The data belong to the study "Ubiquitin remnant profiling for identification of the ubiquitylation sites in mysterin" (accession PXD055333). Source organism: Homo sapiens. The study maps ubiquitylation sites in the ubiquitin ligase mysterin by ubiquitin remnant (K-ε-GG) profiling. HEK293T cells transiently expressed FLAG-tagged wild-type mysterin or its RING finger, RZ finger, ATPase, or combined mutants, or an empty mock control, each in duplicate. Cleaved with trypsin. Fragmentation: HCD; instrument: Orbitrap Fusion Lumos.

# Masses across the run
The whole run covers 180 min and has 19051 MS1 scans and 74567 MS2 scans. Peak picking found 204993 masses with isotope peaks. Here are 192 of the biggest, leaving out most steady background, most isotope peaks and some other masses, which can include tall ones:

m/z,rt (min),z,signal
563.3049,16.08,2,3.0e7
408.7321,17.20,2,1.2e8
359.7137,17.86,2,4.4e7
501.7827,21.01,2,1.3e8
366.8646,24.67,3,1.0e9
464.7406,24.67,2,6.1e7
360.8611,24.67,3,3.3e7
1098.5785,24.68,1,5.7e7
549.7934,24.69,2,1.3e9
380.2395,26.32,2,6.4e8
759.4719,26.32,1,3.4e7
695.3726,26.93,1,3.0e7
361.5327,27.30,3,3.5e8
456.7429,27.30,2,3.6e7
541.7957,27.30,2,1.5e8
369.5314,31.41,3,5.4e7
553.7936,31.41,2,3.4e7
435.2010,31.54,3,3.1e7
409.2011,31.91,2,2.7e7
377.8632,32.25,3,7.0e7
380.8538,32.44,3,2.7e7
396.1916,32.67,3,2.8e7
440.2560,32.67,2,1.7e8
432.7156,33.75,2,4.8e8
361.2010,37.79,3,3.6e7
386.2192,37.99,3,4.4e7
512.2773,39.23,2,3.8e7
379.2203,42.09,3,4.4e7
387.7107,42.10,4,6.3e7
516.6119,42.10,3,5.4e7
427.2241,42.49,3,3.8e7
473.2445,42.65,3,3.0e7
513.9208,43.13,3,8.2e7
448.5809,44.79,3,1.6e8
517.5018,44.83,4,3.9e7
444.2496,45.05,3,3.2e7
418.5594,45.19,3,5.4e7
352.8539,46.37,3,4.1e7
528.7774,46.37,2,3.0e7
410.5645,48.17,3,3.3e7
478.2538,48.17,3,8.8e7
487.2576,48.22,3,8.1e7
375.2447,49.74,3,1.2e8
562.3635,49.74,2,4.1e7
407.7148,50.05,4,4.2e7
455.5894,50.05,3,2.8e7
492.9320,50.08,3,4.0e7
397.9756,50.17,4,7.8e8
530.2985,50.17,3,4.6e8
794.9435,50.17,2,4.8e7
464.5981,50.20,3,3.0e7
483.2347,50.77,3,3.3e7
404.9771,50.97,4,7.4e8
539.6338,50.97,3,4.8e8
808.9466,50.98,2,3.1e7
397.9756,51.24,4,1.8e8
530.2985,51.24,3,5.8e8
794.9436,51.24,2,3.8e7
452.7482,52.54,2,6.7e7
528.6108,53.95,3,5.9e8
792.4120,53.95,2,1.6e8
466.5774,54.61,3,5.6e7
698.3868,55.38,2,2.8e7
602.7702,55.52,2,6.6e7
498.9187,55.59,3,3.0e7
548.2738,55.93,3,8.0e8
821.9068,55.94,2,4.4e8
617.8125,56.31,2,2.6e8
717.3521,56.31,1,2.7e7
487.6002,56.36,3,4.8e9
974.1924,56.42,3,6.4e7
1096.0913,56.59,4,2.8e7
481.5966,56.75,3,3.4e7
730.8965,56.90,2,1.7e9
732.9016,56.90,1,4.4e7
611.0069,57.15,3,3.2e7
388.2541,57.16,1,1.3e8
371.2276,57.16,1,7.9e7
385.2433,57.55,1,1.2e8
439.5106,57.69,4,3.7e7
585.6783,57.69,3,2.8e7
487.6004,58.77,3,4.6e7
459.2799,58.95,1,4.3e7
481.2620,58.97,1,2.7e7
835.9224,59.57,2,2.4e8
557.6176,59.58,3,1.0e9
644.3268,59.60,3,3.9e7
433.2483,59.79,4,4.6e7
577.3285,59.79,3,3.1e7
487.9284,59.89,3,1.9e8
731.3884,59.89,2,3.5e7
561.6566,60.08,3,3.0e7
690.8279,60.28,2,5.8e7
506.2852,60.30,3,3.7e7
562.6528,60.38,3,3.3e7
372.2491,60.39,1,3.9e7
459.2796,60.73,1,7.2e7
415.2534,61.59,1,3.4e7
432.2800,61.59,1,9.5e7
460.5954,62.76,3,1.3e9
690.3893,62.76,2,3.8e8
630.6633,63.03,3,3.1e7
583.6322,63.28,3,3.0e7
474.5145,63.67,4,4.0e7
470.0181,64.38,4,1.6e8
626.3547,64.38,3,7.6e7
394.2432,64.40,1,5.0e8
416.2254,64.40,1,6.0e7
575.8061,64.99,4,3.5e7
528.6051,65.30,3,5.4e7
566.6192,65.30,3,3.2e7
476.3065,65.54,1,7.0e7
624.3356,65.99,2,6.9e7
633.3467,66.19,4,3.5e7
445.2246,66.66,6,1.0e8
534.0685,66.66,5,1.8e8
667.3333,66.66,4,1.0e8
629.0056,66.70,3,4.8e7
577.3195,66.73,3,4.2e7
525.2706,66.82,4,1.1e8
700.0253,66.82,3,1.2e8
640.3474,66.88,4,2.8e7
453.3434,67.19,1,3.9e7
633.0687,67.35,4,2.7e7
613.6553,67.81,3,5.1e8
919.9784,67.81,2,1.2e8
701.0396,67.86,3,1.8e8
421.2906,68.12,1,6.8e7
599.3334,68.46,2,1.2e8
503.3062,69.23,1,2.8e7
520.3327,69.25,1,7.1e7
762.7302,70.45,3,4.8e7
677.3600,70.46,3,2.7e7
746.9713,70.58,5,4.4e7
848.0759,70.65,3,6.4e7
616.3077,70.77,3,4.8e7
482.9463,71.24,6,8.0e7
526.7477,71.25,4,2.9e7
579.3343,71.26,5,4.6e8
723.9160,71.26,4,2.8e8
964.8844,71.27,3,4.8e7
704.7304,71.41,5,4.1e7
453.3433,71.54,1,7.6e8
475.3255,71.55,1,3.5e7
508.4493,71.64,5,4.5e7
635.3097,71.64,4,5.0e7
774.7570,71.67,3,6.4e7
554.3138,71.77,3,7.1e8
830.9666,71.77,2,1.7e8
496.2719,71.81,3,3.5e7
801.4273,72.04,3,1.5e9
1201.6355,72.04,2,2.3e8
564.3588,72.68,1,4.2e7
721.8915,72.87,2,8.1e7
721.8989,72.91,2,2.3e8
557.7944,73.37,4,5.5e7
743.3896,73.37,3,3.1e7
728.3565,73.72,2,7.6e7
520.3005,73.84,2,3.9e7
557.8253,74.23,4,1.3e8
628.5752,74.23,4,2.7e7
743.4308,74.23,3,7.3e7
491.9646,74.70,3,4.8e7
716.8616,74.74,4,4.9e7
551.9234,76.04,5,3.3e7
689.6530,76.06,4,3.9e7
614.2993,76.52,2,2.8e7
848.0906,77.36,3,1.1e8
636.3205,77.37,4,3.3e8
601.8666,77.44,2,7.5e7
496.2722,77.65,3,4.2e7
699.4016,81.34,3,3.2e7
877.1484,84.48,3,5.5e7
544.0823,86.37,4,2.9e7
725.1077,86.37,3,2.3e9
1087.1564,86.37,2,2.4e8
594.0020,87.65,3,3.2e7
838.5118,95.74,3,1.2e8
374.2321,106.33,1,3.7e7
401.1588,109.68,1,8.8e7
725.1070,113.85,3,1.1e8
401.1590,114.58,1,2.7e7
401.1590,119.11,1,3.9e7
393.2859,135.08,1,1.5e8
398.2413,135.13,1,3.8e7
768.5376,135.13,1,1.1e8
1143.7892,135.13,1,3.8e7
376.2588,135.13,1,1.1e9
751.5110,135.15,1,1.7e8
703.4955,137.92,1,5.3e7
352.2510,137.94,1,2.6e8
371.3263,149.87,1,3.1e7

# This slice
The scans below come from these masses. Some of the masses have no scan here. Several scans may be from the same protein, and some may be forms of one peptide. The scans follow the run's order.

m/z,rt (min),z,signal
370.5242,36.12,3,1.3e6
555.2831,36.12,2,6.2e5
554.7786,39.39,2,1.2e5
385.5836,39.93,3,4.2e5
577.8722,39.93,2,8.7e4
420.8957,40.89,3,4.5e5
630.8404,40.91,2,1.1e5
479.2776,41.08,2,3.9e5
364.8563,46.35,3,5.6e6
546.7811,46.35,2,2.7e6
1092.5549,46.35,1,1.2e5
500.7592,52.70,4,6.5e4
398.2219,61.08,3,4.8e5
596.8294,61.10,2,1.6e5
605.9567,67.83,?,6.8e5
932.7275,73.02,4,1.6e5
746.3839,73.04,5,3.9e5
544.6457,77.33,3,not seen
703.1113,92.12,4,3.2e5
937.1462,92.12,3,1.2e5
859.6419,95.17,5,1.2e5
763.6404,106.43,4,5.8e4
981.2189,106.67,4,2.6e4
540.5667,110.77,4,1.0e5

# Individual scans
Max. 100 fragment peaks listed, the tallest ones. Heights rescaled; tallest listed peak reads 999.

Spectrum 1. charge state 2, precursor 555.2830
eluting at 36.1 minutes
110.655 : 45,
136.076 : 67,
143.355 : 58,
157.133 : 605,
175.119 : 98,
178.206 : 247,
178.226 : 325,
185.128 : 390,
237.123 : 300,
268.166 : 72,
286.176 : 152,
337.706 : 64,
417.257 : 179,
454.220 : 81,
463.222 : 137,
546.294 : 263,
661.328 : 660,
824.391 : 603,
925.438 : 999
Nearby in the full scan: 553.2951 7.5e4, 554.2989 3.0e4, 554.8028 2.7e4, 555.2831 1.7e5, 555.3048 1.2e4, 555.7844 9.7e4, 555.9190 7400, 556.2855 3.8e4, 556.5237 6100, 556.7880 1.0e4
Peak annotations: y1 at 175.119, y2 at 417.257, y3 at 546.294, y4 at 661.328, y5 at 824.391, y6 at 925.438, y6(2+) at 463.222, b2 at 185.128, b3 at 286.176, y6-H2O(2+) at 454.220, b3-H2O at 268.166, a2 at 157.133, imm(Y) at 136.076
Leading candidate: ALTYDEK[GG]R (very strong)
Protein: Tubulin-specific chaperone D (TBCD, Q9BTW9)

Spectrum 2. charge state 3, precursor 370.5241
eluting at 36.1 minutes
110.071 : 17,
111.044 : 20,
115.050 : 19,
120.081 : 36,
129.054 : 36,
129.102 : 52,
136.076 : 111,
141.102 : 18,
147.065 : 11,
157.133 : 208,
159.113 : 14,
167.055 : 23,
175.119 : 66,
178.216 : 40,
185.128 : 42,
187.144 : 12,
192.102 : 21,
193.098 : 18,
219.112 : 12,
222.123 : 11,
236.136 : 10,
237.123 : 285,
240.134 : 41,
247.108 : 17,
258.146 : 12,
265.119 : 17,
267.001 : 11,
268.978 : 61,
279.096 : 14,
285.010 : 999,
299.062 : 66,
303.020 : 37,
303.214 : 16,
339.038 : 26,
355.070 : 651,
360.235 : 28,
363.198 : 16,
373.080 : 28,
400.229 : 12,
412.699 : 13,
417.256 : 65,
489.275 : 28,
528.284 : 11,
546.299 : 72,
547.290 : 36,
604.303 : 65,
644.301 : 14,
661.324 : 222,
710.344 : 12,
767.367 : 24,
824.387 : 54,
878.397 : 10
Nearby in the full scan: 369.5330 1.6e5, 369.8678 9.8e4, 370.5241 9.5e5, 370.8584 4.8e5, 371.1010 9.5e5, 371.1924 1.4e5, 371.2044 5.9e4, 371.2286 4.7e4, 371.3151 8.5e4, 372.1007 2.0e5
The same neutral mass as scan 1, at another charge and at about the same time. Shared peaks include scan 1's b2, y1, y2, y3, y4 and y5.
Peak annotations: y1 at 175.119, y2 at 417.256, y3 at 546.299, y4 at 661.324, y5 at 824.387, y5(2+) at 412.699, b2 at 185.128, y2-NH3 at 400.229, y3-H2O at 528.284, y4-NH3 at 644.301, a2 at 157.133, imm(Y) at 136.076
Leading candidate: ALTYDEK[GG]R (very strong)
Protein: Tubulin-specific chaperone D (TBCD, Q9BTW9)

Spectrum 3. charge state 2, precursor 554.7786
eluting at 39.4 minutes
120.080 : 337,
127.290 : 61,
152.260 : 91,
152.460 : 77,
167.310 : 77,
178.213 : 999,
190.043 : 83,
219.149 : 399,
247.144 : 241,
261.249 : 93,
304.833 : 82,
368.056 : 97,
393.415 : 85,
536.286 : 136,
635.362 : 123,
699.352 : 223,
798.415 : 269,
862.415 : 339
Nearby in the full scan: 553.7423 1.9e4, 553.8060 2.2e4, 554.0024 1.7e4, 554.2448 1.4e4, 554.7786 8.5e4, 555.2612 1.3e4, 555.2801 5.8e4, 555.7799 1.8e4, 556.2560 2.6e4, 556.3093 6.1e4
Peak annotations: y3 at 536.286, y4 at 699.352, y5 at 862.415, b2 at 247.144, y5-CH4SO at 798.415, a2 at 219.149, imm(F) at 120.080
Leading candidate: VFYYK[GG]M[Oxidation]K (moderate); or VFYYKM[Oxidation]K[GG] (very weak)
Protein: 14-3-3 protein epsilon (YWHAE, P62258)

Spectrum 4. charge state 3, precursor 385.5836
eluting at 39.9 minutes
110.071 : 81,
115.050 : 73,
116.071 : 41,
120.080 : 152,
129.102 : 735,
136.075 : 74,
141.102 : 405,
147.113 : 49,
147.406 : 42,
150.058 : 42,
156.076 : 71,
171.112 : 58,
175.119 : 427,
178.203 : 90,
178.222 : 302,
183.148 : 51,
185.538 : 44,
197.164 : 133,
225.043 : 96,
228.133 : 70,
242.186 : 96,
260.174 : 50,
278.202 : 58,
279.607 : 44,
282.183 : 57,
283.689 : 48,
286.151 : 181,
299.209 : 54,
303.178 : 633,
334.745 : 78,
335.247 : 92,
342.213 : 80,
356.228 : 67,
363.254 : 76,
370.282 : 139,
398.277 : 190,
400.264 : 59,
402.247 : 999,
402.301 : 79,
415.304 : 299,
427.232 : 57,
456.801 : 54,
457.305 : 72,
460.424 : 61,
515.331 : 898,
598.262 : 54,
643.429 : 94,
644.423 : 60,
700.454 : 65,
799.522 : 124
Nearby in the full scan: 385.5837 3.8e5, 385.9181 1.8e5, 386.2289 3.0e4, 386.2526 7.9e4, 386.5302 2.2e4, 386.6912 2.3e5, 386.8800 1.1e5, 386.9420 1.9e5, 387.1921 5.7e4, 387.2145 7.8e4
Peak annotations: y1 at 175.119, y2 at 303.178, y3 at 402.247, y4 at 515.331, b2 at 242.186, b3 at 299.209, b4 at 398.277, y2-NH3 at 286.151, b3-NH3 at 282.183, b3-H2O(2+) at 141.102, a4 at 370.282, internal LG at 171.112, internal VQ at 228.133, internal VK[GG] at 342.213, internal K[GG]L at 356.228
Leading candidate: KLGVK[GG]LVQR (strong); or K[GG]LGVKLVQR (very weak)
Protein: Tubulin-specific chaperone D (TBCD, Q9BTW9)

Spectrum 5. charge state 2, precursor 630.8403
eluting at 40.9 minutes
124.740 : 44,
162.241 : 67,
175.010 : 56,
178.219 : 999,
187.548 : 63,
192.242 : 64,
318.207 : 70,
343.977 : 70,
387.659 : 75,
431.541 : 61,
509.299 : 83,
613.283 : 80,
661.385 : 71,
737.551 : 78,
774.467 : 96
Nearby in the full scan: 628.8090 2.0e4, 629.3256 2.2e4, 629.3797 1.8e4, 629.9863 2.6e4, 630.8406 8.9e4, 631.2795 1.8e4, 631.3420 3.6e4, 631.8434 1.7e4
Peak annotations: y4 at 661.385, y5 at 774.467, y7(2+) at 509.299
Leading candidate: GGEDKLK[GG]MIR (strong)
Protein: 14-3-3 protein epsilon (YWHAE, P62258)

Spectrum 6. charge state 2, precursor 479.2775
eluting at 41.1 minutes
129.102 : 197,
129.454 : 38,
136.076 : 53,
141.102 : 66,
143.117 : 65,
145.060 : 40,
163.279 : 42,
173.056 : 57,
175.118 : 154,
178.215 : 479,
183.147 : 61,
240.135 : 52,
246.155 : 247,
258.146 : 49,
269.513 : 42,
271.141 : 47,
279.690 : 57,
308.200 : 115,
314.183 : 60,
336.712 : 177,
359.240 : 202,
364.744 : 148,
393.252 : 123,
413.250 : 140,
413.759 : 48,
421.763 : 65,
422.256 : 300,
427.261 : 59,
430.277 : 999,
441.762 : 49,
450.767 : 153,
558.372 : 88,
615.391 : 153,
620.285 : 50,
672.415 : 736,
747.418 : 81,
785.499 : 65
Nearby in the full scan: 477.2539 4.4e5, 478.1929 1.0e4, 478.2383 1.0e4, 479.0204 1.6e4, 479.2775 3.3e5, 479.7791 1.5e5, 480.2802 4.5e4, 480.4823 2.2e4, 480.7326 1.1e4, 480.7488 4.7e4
Peak annotations: y1 at 175.118, y2 at 246.155, y3 at 359.240, y4 at 430.277, y5 at 672.415, y5(2+) at 336.712, y6 at 785.499, y6(2+) at 393.252, y7(2+) at 421.763, b2 at 173.056, y4-NH3 at 413.250, a2 at 145.060, a3 at 258.146, internal K[GG]A at 314.183
Leading candidate: DGLK[GG]AIAR (very strong)
Protein: Tubulin-specific chaperone D (TBCD, Q9BTW9)

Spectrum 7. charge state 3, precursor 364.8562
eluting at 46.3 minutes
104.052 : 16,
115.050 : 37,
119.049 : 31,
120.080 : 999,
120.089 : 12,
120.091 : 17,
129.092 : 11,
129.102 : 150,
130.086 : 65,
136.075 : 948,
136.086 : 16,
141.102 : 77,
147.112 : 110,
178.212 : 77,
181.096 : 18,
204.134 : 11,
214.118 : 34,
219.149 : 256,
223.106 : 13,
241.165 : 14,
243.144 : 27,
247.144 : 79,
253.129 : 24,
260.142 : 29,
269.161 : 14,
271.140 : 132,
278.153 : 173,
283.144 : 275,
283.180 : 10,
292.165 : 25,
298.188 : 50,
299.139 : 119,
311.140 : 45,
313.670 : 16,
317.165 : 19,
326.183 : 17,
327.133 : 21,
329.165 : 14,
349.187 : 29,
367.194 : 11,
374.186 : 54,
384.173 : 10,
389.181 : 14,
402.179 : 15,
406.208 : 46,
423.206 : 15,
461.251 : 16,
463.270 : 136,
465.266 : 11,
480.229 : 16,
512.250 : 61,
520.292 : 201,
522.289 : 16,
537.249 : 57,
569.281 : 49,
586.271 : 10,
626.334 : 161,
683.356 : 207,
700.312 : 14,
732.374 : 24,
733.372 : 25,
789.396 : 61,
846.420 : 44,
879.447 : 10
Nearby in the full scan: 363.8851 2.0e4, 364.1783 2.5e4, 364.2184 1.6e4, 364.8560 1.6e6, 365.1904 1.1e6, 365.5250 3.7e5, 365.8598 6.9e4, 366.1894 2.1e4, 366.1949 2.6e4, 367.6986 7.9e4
Peak annotations: y1 at 147.112, y2 at 278.153, y3 at 520.292, y4 at 683.356, y5 at 846.420, b2 at 247.144, y1-H2O at 129.102, y1-NH3 at 130.086, y2-H2O at 260.142, a2 at 219.149, internal FY-CO at 283.144, internal YY-CO at 299.139, internal FY at 311.140, internal YY at 327.133, internal K[GG]M at 374.186, internal YK[GG] at 406.208, internal YK[GG]M at 537.249, internal YYK[GG]M at 700.312, imm(M) at 104.052, imm(F) at 120.080, imm(Y) at 136.075
Leading candidate: VFYYK[GG]MK (very strong)
Protein: 14-3-3 protein epsilon (YWHAE, P62258)

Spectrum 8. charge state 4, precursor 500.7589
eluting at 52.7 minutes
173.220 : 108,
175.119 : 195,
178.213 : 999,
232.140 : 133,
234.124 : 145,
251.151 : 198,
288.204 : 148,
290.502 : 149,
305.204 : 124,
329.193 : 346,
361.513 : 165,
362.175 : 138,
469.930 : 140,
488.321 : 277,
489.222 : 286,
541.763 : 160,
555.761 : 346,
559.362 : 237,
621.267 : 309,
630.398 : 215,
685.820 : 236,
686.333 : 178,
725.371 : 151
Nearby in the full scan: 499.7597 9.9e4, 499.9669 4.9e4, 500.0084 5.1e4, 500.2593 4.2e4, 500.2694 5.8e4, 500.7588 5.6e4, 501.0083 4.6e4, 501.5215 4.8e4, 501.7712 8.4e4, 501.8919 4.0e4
Peak annotations: y1 at 175.119, y2 at 288.204, y4 at 488.321, y5 at 559.362, y6 at 630.398, b8(2+) at 555.761, b10(2+) at 685.820
Leading candidate: HGK[GG]REDC[Carbamidomethyl]LPYAATVLR (strong)
Protein: Tubulin-specific chaperone D (TBCD, Q9BTW9)

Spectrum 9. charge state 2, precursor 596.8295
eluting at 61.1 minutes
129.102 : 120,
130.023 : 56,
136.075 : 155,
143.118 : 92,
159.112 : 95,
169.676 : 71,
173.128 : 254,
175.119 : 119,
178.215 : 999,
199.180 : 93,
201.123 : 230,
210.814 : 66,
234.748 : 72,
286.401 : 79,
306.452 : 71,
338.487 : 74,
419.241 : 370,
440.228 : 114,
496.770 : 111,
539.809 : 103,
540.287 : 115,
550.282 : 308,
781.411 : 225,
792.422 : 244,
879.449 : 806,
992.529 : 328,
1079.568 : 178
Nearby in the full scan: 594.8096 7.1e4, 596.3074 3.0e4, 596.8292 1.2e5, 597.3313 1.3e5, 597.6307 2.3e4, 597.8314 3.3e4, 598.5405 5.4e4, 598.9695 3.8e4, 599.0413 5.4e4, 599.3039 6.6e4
Peak annotations: y1 at 175.119, y3 at 419.241, y4 at 550.282, y5 at 792.422, y6 at 879.449, y6(2+) at 440.228, y7 at 992.529, y7(2+) at 496.770, y8 at 1079.568, y8(2+) at 540.287, b2 at 201.123, a2 at 173.128
Leading candidate: LSLSK[GG]MPFR (very strong)
Protein: Tubulin-specific chaperone D (TBCD, Q9BTW9)

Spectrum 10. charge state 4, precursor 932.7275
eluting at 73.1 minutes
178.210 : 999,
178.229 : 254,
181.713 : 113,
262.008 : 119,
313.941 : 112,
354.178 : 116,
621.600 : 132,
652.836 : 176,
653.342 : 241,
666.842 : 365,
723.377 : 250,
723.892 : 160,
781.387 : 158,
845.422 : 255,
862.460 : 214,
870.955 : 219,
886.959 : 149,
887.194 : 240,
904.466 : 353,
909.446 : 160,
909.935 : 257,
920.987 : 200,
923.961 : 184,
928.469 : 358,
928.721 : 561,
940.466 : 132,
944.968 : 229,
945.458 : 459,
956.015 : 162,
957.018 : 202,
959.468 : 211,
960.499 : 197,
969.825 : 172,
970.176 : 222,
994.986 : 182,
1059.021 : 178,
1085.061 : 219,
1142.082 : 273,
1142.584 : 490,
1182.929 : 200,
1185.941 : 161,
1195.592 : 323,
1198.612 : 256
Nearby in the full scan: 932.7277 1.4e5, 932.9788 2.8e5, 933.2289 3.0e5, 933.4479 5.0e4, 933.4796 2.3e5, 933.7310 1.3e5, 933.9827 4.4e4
Peak annotations: y7 at 959.468, y13(2+) at 870.955, y15(2+) at 956.015, y18(2+) at 1142.082, y19(2+) at 1198.612, b11 at 1195.592, b12(2+) at 666.842, b13(2+) at 723.377, b15(2+) at 845.422, b16(2+) at 909.446, b17(2+) at 944.968, b8-H2O at 862.460, prec-NH3(4+) at 928.469, prec-NH3(4+) isotope at 928.721, y18(2+) isotope at 1142.584
Leading candidate: LAAQENRPVTDHLDEQAVQGLK[GG]QIHQQLYDR (strong)
Protein: Tubulin-specific chaperone D (TBCD, Q9BTW9)

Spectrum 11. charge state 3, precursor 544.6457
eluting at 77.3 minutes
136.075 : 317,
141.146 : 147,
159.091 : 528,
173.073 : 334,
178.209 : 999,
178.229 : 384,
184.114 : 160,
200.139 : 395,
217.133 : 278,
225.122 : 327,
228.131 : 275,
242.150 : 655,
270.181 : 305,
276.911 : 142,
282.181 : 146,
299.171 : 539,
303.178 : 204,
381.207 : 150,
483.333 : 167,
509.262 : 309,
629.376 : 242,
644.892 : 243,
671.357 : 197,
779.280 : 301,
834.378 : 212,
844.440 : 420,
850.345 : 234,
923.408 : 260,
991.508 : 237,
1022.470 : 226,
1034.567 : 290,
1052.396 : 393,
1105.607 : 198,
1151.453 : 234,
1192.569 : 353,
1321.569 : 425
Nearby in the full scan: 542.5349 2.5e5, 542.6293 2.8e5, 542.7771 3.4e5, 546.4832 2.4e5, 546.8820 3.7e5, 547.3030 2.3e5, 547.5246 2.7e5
Peak annotations: y3 at 303.178, y6 at 629.376, y8 at 1034.567, y9 at 1105.607, b2 at 228.131, a2 at 200.139, imm(Y) at 136.075
Leading candidate: NLLSVAYK[GG]NVIGAR (strong)
Protein: 14-3-3 protein epsilon (YWHAE, P62258)

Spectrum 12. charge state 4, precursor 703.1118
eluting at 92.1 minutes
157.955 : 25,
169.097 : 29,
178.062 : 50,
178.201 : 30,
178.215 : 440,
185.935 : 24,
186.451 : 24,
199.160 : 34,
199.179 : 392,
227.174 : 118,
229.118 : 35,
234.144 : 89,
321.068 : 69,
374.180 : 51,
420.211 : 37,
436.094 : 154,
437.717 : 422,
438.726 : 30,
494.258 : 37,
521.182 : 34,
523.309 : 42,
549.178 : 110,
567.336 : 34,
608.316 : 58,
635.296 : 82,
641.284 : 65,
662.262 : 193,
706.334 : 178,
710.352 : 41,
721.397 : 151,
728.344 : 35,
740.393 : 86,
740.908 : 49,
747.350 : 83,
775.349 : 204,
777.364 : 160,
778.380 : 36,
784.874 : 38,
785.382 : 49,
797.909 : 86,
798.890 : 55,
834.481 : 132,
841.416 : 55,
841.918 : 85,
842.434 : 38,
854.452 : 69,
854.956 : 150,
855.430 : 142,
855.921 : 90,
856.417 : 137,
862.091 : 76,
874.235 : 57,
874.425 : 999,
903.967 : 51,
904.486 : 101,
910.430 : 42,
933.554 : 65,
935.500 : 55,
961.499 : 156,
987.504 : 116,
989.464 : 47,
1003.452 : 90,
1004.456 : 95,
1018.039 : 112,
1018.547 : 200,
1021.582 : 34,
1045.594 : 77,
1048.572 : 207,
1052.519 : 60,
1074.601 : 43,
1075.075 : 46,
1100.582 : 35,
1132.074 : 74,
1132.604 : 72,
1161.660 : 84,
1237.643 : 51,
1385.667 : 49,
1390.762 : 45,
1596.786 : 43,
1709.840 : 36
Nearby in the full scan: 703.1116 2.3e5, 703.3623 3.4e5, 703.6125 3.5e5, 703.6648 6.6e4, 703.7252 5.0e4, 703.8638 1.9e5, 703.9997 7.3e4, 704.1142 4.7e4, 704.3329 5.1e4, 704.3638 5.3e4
Peak annotations: y2 at 234.144, y4 at 420.211, y6 at 635.296, y7 at 706.334, y8 at 777.364, y9 at 874.425, y9(2+) at 437.717, y10 at 987.504, y10(2+) at 494.258, y11 at 1100.582, y12 at 1237.643, y13(2+) at 740.393, y14(2+) at 797.909, y15(2+) at 854.452, y17(2+) at 961.499, y18(2+) at 1018.039, y19(2+) at 1074.601, b2 at 227.174, b5 at 662.262, b6 at 775.349, b8 at 1003.452, b13 at 1709.840, b13(2+) at 855.430, b14(3+) at 608.316, y9-H2O at 856.417, b12-NH3(2+) at 778.380, a2 at 199.179, a6 at 747.350, internal PA at 169.097, internal DI at 229.118, internal C[Carbamidomethyl]C[Carbamidomethyl] at 321.068, internal C[Carbamidomethyl]C[Carbamidomethyl]D at 436.094, internal IC[Carbamidomethyl]C[Carbamidomethyl]D at 549.178, b8 isotope at 1004.456, y18(2+) isotope at 1018.547
Leading candidate: LIC[Carbamidomethyl]C[Carbamidomethyl]DILDVLDK[GG]HLIPAANTGESK (very strong)
Protein: 14-3-3 protein epsilon (YWHAE, P62258)

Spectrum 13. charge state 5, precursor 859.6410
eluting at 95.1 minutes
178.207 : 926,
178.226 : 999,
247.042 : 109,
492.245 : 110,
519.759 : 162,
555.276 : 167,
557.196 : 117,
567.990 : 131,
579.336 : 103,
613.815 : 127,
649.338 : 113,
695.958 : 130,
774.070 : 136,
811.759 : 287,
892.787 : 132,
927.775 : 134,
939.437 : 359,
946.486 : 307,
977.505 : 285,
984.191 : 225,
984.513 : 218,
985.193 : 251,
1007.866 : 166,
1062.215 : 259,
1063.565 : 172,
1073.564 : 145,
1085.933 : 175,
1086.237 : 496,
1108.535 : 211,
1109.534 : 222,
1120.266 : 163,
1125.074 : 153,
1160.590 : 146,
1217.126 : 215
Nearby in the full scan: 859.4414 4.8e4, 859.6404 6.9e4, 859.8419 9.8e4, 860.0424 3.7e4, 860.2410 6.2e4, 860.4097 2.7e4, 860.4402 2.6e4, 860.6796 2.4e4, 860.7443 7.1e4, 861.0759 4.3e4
Peak annotations: y21(2+) at 1217.126, y24(3+) at 946.486, y25(3+) at 984.191, y26(3+) at 1007.866, y27(3+) at 1062.215, b6 at 579.336, b9 at 939.437, b10(2+) at 519.759, b11 at 1109.534, b11(2+) at 555.276
Leading candidate: HGSILAC[Carbamidomethyl]AEVAYALYKLAAQENRPVTDHLDEQAVQGLK[GG] picked at isotope +1 (very weak); or HGSILAC[Carbamidomethyl]AEVAYALYK[GG]LAAQEN[Deamidated]RPVTDHLDEQAVQGLK (very weak); or HGSILAC[Carbamidomethyl]AEVAYALYK[GG]LAAQENRPVTDHLDEQAVQGLK picked at isotope +1 (very weak)
Protein: Tubulin-specific chaperone D (TBCD, Q9BTW9), if the peptide is right

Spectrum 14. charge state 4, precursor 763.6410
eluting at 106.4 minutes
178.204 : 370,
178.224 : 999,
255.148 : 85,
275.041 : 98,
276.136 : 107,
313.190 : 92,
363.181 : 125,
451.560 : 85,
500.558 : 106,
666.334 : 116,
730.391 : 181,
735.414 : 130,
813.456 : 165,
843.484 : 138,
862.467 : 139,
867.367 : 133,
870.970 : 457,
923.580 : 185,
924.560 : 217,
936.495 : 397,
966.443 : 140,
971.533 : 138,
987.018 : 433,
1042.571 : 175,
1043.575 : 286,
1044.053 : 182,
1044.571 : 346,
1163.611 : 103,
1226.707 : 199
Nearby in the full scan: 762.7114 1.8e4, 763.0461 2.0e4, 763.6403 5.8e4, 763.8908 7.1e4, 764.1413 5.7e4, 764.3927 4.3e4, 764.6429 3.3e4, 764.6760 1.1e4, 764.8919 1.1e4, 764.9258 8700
Peak annotations: y5 at 730.391, y6 at 843.484, y7 at 971.533, y8 at 1042.571, y10 at 1226.707, y14(2+) at 813.456, y15(2+) at 870.970, y16(2+) at 936.495, y17(2+) at 987.018, y18(2+) at 1043.575, b8 at 867.367, b9 at 966.443, y15-NH3(2+) at 862.467, internal FQ at 276.136, internal LQA at 313.190
Leading candidate: SSFQTMQGVITMDGTLQALAQIFK[GG]HGK (strong)
Protein: Tubulin-specific chaperone D (TBCD, Q9BTW9)

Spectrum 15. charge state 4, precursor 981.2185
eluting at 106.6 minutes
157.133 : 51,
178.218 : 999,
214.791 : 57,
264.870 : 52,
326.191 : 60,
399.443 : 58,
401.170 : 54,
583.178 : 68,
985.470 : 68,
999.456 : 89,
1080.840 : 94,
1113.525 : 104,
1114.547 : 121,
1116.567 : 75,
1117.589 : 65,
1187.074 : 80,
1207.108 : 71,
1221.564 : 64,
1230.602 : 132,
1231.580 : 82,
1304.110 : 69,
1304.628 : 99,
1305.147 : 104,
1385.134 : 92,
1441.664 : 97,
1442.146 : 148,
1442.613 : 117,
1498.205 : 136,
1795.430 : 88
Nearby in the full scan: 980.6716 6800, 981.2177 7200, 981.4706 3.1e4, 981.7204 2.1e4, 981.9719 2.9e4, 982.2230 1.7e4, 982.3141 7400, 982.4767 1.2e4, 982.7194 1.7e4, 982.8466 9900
Peak annotations: y11 at 1116.567, y19(2+) at 1113.525, y20(2+) at 1187.074, y21(2+) at 1230.602, y22(2+) at 1304.110, y24(2+) at 1441.664, y25(2+) at 1498.205, y21-H2O(2+) at 1221.564, a2 at 157.133, internal ADDV at 401.170
Leading candidate: ALADDVVGSVLDC[Carbamidomethyl]FSFQETDK[GG]AWHGGC[Carbamidomethyl]LALAELGR (weak)
Protein: Tubulin-specific chaperone D (TBCD, Q9BTW9), if the peptide is right

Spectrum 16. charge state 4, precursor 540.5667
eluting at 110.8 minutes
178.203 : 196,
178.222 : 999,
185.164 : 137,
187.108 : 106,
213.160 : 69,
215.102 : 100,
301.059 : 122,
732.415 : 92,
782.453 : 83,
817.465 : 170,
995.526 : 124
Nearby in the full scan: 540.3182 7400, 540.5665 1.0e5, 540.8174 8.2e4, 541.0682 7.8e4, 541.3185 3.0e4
Peak annotations: y8 at 995.526, y11(2+) at 732.415, y13(2+) at 817.465, b2 at 213.160, a2 at 185.164
Leading candidate: LVDVVAVILK[GG]ALTYDEKR (weak); or LVDVVAVILKALTYDEK[GG]R (very weak)
Protein: Tubulin-specific chaperone D (TBCD, Q9BTW9), if the peptide is right

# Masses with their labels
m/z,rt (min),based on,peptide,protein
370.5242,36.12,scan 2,ALTYDEK[GG]R,TBCD
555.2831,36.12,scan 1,ALTYDEK[GG]R,TBCD
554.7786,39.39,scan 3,VFYYK[GG]M[Oxidation]K (site uncertain),YWHAE
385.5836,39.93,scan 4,KLGVK[GG]LVQR (site uncertain),TBCD
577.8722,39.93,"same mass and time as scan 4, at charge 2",KLGVK[GG]LVQR (site uncertain),TBCD
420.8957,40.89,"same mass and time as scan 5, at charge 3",GGEDKLK[GG]MIR,YWHAE
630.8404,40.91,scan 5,GGEDKLK[GG]MIR,YWHAE
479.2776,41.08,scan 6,DGLK[GG]AIAR,TBCD
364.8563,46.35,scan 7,VFYYK[GG]MK,YWHAE
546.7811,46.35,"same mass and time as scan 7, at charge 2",VFYYK[GG]MK,YWHAE
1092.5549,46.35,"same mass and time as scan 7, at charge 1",VFYYK[GG]MK,YWHAE
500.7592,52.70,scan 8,HGK[GG]REDC[Carbamidomethyl]LPYAATVLR,TBCD
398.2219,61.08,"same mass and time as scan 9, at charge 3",LSLSK[GG]MPFR,TBCD
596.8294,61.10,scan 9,LSLSK[GG]MPFR,TBCD
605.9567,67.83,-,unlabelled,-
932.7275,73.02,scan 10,LAAQENRPVTDHLDEQAVQGLK[GG]QIHQQLYDR,TBCD
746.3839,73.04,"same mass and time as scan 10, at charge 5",LAAQENRPVTDHLDEQAVQGLK[GG]QIHQQLYDR,TBCD
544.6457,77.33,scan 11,NLLSVAYK[GG]NVIGAR,YWHAE
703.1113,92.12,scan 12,LIC[Carbamidomethyl]C[Carbamidomethyl]DILDVLDK[GG]HLIPAANTGESK,YWHAE
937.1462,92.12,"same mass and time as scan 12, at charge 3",LIC[Carbamidomethyl]C[Carbamidomethyl]DILDVLDK[GG]HLIPAANTGESK,YWHAE
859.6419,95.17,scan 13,HGSILAC[Carbamidomethyl]AEVAYALYKLAAQENRPVTDHLDEQAVQGLK[GG] picked at isotope +1 (only a guess),"TBCD, if the peptide is right"
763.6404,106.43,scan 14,SSFQTMQGVITMDGTLQALAQIFK[GG]HGK,TBCD
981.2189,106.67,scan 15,ALADDVVGSVLDC[Carbamidomethyl]FSFQETDK[GG]AWHGGC[Carbamidomethyl]LALAELGR (uncertain),"TBCD, if the peptide is right"
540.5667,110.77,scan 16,LVDVVAVILK[GG]ALTYDEKR (uncertain),"TBCD, if the peptide is right"

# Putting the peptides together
- Scans 1, 2, 4, 6, 8, 9, 10 and 14: 7 peptides of Tubulin-specific chaperone D (TBCD, Q9BTW9). These scans cover residues 239-278, 295-303, 447-454, 635-665, 687-695 and 817-824 of its 1192 residues. Scans 13, 15 and 16 may belong here too.
- Scans 3, 5, 7, 11 and 12: 4 peptides of 14-3-3 protein epsilon (YWHAE, P62258). These scans cover residues 43-56, 74-83 and 95-125 of its 255 residues.